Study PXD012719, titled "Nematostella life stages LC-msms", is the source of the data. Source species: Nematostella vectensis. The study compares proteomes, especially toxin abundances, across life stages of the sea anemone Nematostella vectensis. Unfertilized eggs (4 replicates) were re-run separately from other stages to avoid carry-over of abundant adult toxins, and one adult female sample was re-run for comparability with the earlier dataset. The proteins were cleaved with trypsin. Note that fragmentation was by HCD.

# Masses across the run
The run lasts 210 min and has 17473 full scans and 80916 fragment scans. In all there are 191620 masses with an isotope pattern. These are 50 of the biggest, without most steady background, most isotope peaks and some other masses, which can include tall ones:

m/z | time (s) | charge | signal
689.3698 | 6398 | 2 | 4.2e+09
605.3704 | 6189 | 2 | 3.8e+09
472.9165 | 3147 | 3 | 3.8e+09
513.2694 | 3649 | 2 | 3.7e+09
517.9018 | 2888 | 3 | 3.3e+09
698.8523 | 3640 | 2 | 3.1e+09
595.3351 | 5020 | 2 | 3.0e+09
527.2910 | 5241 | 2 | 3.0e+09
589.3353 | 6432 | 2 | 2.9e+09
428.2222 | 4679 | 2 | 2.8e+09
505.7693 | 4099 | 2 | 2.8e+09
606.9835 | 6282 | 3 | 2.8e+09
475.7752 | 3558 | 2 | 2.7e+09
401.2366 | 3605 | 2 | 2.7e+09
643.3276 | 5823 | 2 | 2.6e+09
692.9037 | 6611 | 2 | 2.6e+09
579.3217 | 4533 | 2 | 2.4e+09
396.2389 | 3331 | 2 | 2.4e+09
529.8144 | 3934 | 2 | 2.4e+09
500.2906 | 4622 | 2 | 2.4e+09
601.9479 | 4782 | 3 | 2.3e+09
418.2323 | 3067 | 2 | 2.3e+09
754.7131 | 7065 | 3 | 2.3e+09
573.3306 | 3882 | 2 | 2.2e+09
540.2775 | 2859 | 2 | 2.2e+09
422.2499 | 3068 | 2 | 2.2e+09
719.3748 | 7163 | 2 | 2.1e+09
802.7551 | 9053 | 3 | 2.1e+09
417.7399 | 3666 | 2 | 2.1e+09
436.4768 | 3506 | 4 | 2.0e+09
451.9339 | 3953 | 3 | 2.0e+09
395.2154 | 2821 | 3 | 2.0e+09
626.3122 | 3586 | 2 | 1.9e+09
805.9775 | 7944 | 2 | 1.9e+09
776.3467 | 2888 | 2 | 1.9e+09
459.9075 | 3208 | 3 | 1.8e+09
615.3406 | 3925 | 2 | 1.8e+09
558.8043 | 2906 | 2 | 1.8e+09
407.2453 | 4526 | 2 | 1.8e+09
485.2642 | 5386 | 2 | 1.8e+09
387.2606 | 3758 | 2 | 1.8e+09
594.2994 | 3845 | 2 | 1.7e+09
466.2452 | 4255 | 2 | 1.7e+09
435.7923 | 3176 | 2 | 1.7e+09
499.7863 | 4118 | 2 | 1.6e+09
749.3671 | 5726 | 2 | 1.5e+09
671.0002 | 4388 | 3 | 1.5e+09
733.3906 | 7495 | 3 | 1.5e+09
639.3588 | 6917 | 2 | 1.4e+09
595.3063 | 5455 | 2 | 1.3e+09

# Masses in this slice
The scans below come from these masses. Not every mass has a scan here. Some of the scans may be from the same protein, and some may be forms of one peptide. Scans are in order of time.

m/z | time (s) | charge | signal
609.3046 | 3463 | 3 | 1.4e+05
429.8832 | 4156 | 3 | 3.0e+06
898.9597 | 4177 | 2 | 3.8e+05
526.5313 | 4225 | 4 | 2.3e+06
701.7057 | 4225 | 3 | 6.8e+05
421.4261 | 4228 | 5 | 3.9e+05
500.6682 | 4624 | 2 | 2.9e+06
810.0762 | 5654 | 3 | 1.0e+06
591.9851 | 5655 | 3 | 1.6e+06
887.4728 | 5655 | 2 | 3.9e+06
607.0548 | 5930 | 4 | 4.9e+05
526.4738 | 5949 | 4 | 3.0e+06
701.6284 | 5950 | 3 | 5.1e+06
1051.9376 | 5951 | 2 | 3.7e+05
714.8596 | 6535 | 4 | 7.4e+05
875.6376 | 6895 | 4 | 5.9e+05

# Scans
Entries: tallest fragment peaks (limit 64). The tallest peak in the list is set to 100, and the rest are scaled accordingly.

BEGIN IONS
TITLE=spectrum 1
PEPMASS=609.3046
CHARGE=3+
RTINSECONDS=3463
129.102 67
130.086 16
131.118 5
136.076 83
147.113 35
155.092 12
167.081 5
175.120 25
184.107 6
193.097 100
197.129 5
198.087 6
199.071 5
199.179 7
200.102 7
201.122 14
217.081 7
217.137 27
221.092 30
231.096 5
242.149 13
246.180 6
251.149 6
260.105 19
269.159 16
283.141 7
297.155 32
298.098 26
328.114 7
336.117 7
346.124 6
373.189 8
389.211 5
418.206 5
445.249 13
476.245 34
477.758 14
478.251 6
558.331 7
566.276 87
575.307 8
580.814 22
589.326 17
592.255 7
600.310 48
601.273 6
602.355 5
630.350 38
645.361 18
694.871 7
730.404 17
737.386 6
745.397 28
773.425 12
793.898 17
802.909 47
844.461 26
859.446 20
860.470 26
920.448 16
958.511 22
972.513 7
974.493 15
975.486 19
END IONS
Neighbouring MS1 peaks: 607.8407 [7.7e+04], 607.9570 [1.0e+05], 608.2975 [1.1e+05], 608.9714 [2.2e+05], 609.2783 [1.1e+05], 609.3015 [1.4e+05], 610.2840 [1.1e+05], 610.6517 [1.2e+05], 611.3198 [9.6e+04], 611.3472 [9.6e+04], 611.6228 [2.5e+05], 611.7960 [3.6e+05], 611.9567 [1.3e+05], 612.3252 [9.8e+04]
Call: GYDTEVGDKGTLISGGQK isolated at M+1, probability 99%
From: ABC-type xenobiotic transporter (NEMVEDRAFT_v1g237874, A7RFK3)
Assignments:
| m/z | ion |
|---|---|
| 129.10 | y1-H2O |
| 130.09 | y1-NH3 |
| 136.08 | imm(Y) |
| 147.11 | y1 |
| 193.10 | a2 |
| 199.07 | internal DT-H2O |
| 201.12 | internal IS |
| 217.08 | internal DT |
| 221.09 | b2 |
| 231.10 | internal TE |
| 328.11 | internal DTE-H2O |
| 336.12 | b3 |
| 346.12 | internal DTE |
| 389.21 | y4 |
| 476.25 | y5 |
| 580.81 | y12++ |
| 589.33 | y6 |
| 630.35 | y13++ |
| 694.87 | y14++ |
| 745.40 | y15++ |
| 793.90 | y16-H2O++ |
| 802.91 | y16++ |
| 860.47 | y9 |

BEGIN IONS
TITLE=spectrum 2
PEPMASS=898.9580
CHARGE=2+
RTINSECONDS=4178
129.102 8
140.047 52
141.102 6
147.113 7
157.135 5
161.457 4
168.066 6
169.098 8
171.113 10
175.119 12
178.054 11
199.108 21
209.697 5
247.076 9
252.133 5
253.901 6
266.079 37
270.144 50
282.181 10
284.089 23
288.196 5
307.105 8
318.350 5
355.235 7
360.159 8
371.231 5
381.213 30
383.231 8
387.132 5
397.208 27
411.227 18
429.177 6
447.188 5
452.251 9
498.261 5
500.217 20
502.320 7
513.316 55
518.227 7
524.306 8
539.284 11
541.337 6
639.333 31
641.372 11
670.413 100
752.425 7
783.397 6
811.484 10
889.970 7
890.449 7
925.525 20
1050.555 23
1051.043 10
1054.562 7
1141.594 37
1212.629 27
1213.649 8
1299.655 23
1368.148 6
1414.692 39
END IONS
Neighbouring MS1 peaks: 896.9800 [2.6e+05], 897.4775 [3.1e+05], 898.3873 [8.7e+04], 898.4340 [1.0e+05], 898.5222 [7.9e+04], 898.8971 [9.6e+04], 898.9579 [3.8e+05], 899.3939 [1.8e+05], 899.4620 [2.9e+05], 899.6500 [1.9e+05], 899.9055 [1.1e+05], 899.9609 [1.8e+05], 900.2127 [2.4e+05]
Call: TPAIDSASENGLQPAAVR, probability 99%
From: ABC-type xenobiotic transporter (NEMVEDRAFT_v1g237874, A7RFK3)
Assignments:
| m/z | ion |
|---|---|
| 171.11 | a2 |
| 175.12 | y1 |
| 199.11 | b2 |
| 252.13 | b3-H2O |
| 270.14 | b3 |
| 282.18 | internal PAI |
| 355.24 | a4 |
| 383.23 | b4 |
| 397.21 | internal PAID |
| 498.26 | b5 |
| 513.32 | y5 |
| 641.37 | y6 |
| 811.48 | y8 |
| 890.45 | prec-NH3++ |
| 925.53 | y9 |
| 1054.56 | y10 |
| 1141.59 | y11 |
| 1212.63 | y12 |
| 1299.66 | y13 |
| 1414.69 | y14 |

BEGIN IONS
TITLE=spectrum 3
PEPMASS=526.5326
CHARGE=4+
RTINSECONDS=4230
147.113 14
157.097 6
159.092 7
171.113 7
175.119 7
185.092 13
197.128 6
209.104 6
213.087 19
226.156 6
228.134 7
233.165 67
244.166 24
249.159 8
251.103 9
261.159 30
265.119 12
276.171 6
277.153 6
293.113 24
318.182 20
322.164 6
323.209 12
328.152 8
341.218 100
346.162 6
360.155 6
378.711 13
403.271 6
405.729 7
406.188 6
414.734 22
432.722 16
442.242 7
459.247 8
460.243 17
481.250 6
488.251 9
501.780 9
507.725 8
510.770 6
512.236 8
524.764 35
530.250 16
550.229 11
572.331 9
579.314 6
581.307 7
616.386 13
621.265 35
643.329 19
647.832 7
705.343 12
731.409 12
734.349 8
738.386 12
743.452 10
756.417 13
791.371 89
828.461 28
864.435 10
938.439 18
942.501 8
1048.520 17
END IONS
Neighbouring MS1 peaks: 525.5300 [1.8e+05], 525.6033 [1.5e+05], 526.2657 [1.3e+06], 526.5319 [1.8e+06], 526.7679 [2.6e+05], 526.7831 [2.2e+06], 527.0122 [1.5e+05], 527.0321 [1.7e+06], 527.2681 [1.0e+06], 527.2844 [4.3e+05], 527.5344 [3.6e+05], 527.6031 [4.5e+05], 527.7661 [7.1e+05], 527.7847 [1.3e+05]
Call: LKLAADMAQIEFAVGPLC[Carbamidomethyl]R, probability 90%
From: Conserved oligomeric Golgi complex subunit 5 helical domain-containing protein (NEMVEDRAFT_v1g98402, A7RYX8)
Assignments:
| m/z | ion |
|---|---|
| 175.12 | y1 |
| 460.24 | y8++ |
| 524.76 | y9++ |
| 581.31 | y10++ |
| 942.50 | b9 |
| 1048.52 | y9 |

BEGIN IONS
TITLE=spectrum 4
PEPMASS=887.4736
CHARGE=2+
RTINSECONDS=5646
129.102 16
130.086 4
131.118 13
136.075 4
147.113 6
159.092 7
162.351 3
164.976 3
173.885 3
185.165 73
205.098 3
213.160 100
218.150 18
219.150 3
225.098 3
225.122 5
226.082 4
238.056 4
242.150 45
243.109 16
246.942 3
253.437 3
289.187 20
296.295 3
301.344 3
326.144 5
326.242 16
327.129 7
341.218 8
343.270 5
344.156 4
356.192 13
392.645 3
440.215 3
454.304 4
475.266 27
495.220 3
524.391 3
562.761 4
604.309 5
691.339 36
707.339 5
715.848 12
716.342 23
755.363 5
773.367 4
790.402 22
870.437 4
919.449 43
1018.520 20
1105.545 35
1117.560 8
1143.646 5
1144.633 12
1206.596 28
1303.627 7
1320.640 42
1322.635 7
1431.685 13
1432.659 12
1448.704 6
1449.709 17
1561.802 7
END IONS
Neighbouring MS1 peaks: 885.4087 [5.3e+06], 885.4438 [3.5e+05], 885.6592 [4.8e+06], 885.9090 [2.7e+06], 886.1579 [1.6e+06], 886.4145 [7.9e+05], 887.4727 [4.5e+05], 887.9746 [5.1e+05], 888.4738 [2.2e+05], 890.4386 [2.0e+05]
Call: LVIQNTSVEVSEWAAK, probability 99%
From: Glucosamine-6-phosphate isomerase (NEMVEDRAFT_v1g180131, A7RND1)
Assignments:
| m/z | ion |
|---|---|
| 129.10 | y1-H2O |
| 130.09 | y1-NH3 |
| 147.11 | y1 |
| 159.09 | imm(W) |
| 185.17 | a2 |
| 213.16 | b2 |
| 218.15 | y2 |
| 242.15 | internal IQ |
| 243.11 | internal QN |
| 289.19 | y3 |
| 326.14 | internal QNT-H2O |
| 326.24 | b3 |
| 341.22 | internal VIQ |
| 344.16 | internal QNT |
| 356.19 | internal IQN |
| 454.30 | b4 |
| 475.27 | y4 |
| 604.31 | y5 |
| 691.34 | y6 |
| 715.85 | y13-H2O++ |
| 716.34 | y13-NH3++ |
| 790.40 | y7 |
| 919.45 | y8 |
| 1018.52 | y9 |
| 1105.55 | y10 |
| 1206.60 | y11 |
| 1303.63 | y12-NH3 |
| 1320.64 | y12 |
| 1431.69 | y13-NH3 |
| 1448.70 | y13 |

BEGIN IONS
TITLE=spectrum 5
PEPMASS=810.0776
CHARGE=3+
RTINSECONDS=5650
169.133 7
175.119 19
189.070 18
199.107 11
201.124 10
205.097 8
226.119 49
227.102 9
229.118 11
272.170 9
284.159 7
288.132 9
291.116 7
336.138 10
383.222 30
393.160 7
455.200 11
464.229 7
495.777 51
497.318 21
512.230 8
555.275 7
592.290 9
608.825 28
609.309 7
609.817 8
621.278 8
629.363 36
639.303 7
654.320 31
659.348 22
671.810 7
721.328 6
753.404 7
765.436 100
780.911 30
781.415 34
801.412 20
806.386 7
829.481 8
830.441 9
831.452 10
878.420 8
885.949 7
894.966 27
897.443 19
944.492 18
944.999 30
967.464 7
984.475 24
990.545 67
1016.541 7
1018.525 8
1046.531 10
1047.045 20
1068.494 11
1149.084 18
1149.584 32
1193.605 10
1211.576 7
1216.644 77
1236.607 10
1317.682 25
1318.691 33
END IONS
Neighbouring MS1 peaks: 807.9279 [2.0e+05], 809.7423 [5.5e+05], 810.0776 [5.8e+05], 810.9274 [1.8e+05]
Call: MGFGFVEVGSVTPEPQPGNPKPR isolated at M+1, probability 99%
From: Dihydroorotate dehydrogenase (quinone), mitochondrial (NEMVEDRAFT_v1g171857, A7SLG1)
Assignments:
| m/z | ion |
|---|---|
| 175.12 | y1 |
| 189.07 | b2 |
| 199.11 | internal TP |
| 201.12 | internal VT |
| 205.10 | internal GF |
| 226.12 | internal PQ |
| 227.10 | internal PE |
| 229.12 | internal VE |
| 272.17 | y2 |
| 336.14 | b3 |
| 383.22 | y7++ |
| 393.16 | b4 |
| 495.78 | y9++ |
| 497.32 | y4 |
| 608.83 | y11++ |
| 621.28 | b6-H2O |
| 639.30 | b6 |
| 659.35 | y12++ |
| 765.44 | y7 |
| 780.91 | y15++ |
| 781.42 | y15++ iso1 |
| 830.44 | y16++ |
| 885.95 | y17-H2O++ |
| 894.97 | y17++ |
| 944.49 | y18++ |
| 945.00 | y18++ iso1 |
| 990.55 | y9 |
| 1046.53 | y20++ |
| 1211.58 | b12 |
| 1216.64 | y11 |
| 1317.68 | y12 |
| 1318.69 | y12 iso1 |

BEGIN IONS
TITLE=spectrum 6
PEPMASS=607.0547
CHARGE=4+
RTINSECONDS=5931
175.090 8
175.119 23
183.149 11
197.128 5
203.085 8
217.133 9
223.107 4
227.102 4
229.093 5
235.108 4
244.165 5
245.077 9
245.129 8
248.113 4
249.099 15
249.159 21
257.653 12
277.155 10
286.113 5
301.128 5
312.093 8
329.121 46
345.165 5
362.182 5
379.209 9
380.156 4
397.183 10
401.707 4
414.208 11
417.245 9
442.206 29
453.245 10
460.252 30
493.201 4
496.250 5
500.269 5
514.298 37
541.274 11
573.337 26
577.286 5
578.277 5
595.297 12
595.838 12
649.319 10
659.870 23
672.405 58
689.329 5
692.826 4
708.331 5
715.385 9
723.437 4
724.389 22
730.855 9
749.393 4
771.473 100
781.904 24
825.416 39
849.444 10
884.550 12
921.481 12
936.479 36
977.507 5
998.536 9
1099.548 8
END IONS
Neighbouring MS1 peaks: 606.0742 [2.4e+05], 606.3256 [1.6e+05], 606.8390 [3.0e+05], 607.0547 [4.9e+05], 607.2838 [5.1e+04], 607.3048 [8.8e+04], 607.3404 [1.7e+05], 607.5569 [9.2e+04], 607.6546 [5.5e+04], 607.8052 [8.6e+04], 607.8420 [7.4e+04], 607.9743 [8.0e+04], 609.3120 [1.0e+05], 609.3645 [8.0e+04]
Call: QHLFSYSDEQLRPYFPLER, probability 99%
From: oligopeptidase A (NEMVEDRAFT_v1g114762, A7SDW2)
Assignments:
| m/z | ion |
|---|---|
| 175.12 | y1 |
| 248.11 | b2-H2O |
| 249.10 | b2-NH3 |
| 257.65 | y4++ |
| 362.18 | b3-NH3 |
| 379.21 | b3 |
| 417.25 | y3 |
| 514.30 | y4 |
| 595.30 | b5-H2O |
| 595.84 | y9++ |
| 659.87 | y10++ |
| 715.39 | y11-H2O++ |
| 724.39 | y11++ |
| 781.90 | y12++ |
| 825.42 | y13++ |
| 921.48 | y7 |

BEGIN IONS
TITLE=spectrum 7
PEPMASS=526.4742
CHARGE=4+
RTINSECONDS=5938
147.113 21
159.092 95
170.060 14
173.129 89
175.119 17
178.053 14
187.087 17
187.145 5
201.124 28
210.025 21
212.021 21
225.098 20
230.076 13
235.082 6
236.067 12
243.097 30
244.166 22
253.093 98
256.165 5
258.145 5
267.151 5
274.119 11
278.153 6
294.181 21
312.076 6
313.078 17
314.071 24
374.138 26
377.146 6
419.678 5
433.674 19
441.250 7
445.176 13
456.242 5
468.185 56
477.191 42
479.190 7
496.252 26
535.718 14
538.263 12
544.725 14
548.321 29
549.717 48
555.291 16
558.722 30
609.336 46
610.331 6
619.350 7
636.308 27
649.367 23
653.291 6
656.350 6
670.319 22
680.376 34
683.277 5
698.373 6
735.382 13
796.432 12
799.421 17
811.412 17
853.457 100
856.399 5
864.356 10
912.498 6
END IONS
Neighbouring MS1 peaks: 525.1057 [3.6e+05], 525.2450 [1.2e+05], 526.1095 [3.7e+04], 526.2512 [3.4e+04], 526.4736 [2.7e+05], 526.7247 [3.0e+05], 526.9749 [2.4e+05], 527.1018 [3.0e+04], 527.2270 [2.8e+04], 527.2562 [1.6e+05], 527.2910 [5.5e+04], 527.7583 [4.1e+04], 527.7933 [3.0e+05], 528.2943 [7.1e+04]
Call: DHPESYHSYMWDNFFK, probability 99%
From: Glucosamine-6-phosphate isomerase (NEMVEDRAFT_v1g180131, A7RND1)
Assignments:
| m/z | ion |
|---|---|
| 147.11 | y1 |
| 159.09 | imm(W) |
| 225.10 | a2 |
| 235.08 | b2-H2O |
| 253.09 | b2 |
| 278.15 | y4++ |
| 294.18 | y2 |
| 377.15 | internal DNF |
| 433.67 | b7++ |
| 441.25 | y3 |
| 468.19 | b8-H2O++ |
| 477.19 | b8++ |
| 479.19 | b4 |
| 538.26 | y4-NH3 |
| 549.72 | b9-H2O++ |
| 555.29 | y4 |
| 558.72 | b9++ |
| 653.29 | y5-NH3 |
| 670.32 | y5 |
| 856.40 | y6 |

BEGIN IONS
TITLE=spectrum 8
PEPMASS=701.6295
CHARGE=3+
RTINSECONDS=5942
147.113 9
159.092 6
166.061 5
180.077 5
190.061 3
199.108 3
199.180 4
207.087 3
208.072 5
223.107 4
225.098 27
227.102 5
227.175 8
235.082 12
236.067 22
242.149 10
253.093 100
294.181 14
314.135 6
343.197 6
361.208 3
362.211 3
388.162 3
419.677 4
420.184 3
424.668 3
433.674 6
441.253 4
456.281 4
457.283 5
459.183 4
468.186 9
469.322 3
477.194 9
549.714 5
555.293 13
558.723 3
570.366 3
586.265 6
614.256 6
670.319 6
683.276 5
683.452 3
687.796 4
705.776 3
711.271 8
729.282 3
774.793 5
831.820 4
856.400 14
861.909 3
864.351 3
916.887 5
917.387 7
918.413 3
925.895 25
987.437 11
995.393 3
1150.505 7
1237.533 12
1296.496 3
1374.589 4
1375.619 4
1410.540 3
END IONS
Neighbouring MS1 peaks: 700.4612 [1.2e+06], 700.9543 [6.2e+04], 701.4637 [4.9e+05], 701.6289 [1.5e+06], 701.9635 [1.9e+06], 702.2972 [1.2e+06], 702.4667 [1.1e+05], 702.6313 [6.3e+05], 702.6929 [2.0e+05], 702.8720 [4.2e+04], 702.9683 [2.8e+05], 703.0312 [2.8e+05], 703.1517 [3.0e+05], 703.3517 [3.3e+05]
The same neutral mass as scan 7, at another charge and at about the same time. The peaks in common include that scan's b8++, b9++, y1, y2, y3, y4, y5 and y6.
Call: DHPESYHSYMWDNFFK, probability 99%
From: Glucosamine-6-phosphate isomerase (NEMVEDRAFT_v1g180131, A7RND1)
Assignments:
| m/z | ion |
|---|---|
| 147.11 | y1 |
| 159.09 | imm(W) |
| 199.11 | internal PE-CO |
| 225.10 | a2 |
| 227.10 | internal PE |
| 235.08 | b2-H2O |
| 253.09 | b2 |
| 294.18 | y2 |
| 314.14 | internal PES |
| 388.16 | internal SYH |
| 420.18 | y6-NH3++ |
| 424.67 | b7-H2O++ |
| 433.67 | b7++ |
| 441.25 | y3 |
| 468.19 | b8-H2O++ |
| 477.19 | b8++ |
| 549.71 | b9-H2O++ |
| 555.29 | y4 |
| 558.72 | b9++ |
| 614.26 | internal PESYH |
| 670.32 | y5 |
| 687.80 | y10++ |
| 711.27 | b6-H2O |
| 729.28 | b6 |
| 774.79 | b12++ |
| 831.82 | b13++ |
| 856.40 | y6 |
| 916.89 | y14-H2O++ |
| 917.39 | y14-NH3++ |
| 925.90 | y14++ |
| 987.44 | y7 |
| 1150.51 | y8 |
| 1237.53 | y9 |
| 1374.59 | y10 |

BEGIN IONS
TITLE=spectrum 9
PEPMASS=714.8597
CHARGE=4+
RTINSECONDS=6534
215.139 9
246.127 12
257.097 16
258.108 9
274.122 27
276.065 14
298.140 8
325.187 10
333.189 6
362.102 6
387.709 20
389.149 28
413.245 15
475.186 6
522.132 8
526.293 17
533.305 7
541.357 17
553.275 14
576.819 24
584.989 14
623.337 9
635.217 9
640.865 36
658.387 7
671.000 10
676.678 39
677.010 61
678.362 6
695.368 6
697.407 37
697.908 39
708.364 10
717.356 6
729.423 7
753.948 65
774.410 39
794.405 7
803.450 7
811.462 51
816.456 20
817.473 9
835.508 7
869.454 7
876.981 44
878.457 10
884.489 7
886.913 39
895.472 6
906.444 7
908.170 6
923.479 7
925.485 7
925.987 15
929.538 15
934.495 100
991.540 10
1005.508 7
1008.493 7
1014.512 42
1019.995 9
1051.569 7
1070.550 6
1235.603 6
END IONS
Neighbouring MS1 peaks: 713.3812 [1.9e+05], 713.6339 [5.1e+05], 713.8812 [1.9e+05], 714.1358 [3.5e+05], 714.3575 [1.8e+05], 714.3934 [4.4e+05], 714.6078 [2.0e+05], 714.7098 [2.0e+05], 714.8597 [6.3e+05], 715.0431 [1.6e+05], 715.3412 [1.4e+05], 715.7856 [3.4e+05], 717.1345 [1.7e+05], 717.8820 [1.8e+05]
Call: AAGGVDVFVGGIGPDGHIAFNEPGSSLASR isolated at M+2, probability 90%
From: Glucosamine-6-phosphate isomerase (NEMVEDRAFT_v1g180131, A7RND1)
Assignments:
| m/z | ion |
|---|---|
| 333.19 | y3 |
| 387.71 | y8++ |
| 533.31 | y5 |
| 553.28 | y16+++ |
| 717.36 | b8 |
| 774.41 | y8 |
| 906.44 | y18++ |
| 1020.00 | y21++ |
| 1235.60 | y12 |

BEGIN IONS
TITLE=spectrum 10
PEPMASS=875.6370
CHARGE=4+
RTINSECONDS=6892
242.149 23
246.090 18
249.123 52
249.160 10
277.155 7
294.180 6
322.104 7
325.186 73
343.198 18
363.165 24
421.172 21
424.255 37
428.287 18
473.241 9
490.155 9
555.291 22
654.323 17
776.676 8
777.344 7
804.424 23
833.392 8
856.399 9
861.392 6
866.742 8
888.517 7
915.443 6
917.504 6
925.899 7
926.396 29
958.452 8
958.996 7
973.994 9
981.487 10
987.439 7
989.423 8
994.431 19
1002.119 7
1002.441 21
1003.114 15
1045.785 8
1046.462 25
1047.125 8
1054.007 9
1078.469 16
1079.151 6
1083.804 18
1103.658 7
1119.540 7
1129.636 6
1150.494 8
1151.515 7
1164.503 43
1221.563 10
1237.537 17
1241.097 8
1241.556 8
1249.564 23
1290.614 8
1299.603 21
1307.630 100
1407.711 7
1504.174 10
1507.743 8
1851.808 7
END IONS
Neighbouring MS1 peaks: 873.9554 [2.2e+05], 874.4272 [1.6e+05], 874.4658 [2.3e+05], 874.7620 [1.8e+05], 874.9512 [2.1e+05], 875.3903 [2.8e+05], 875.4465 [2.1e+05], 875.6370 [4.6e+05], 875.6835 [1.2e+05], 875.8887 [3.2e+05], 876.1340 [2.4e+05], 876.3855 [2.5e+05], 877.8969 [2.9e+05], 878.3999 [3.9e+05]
Call: TFNMDEYVGLPKDHPESYHSYMWDNFFK isolated at M+2, probability 90%
From: Glucosamine-6-phosphate isomerase (NEMVEDRAFT_v1g180131, A7RND1)
Assignments:
| m/z | ion |
|---|---|
| 249.12 | b2 |
| 277.16 | y2-NH3 |
| 294.18 | y2 |
| 363.17 | b3 |
| 555.29 | y4 |
| 776.68 | y18+++ |
| 833.39 | y20+++ |
| 856.40 | y6 |
| 925.90 | y14++ |
| 926.40 | y14++ iso1 |
| 987.44 | y7 |
| 994.43 | y15++ |
| 1002.12 | y24+++ |
| 1045.79 | y25+++ |
| 1083.80 | y26+++ |
| 1150.49 | y8 |
| 1164.50 | y18++ |
| 1237.54 | y9 |
| 1249.56 | y20++ |

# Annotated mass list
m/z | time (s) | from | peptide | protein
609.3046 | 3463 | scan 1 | GYDTEVGDKGTLISGGQK isolated at M+1 | ABC-type xenobiotic transporter (A7RFK3)
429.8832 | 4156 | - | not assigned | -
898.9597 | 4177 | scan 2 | TPAIDSASENGLQPAAVR | ABC-type xenobiotic transporter (A7RFK3)
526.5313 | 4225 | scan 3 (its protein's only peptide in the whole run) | LKLAADMAQIEFAVGPLC[Carbamidomethyl]R | Conserved oligomeric Golgi complex subunit 5 helical domain-containing protein (A7RYX8) (rests on one peptide)
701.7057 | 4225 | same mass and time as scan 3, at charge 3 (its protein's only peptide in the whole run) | LKLAADMAQIEFAVGPLC[Carbamidomethyl]R | Conserved oligomeric Golgi complex subunit 5 helical domain-containing protein (A7RYX8) (rests on one peptide)
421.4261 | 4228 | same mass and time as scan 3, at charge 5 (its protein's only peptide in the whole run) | LKLAADMAQIEFAVGPLC[Carbamidomethyl]R | Conserved oligomeric Golgi complex subunit 5 helical domain-containing protein (A7RYX8) (rests on one peptide)
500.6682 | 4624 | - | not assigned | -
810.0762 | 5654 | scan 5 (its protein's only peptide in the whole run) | MGFGFVEVGSVTPEPQPGNPKPR isolated at M+1 | Dihydroorotate dehydrogenase (quinone), mitochondrial (A7SLG1) (rests on one peptide)
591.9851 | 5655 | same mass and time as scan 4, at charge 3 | LVIQNTSVEVSEWAAK | Glucosamine-6-phosphate isomerase (A7RND1)
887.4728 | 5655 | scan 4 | LVIQNTSVEVSEWAAK | Glucosamine-6-phosphate isomerase (A7RND1)
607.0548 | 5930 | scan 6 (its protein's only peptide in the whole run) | QHLFSYSDEQLRPYFPLER | oligopeptidase A (A7SDW2) (rests on one peptide)
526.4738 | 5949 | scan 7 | DHPESYHSYMWDNFFK | Glucosamine-6-phosphate isomerase (A7RND1)
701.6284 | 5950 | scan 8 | DHPESYHSYMWDNFFK | Glucosamine-6-phosphate isomerase (A7RND1)
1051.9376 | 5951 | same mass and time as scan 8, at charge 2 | DHPESYHSYMWDNFFK | Glucosamine-6-phosphate isomerase (A7RND1)
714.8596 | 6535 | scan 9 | AAGGVDVFVGGIGPDGHIAFNEPGSSLASR isolated at M+2 | Glucosamine-6-phosphate isomerase (A7RND1)
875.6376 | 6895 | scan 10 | TFNMDEYVGLPKDHPESYHSYMWDNFFK isolated at M+2 | Glucosamine-6-phosphate isomerase (A7RND1)

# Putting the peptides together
- Scans 1 and 2: 2 peptides of ABC-type xenobiotic transporter (NEMVEDRAFT_v1g237874, A7RFK3). These scans cover residues 852-869 and 1001-1018 of its 1118 residues.
- Scans 4, 7, 8, 9 and 10: 4 peptides of Glucosamine-6-phosphate isomerase (NEMVEDRAFT_v1g180131, A7RND1). These scans cover residues 3-18, 68-95 and 127-156 of its 290 residues.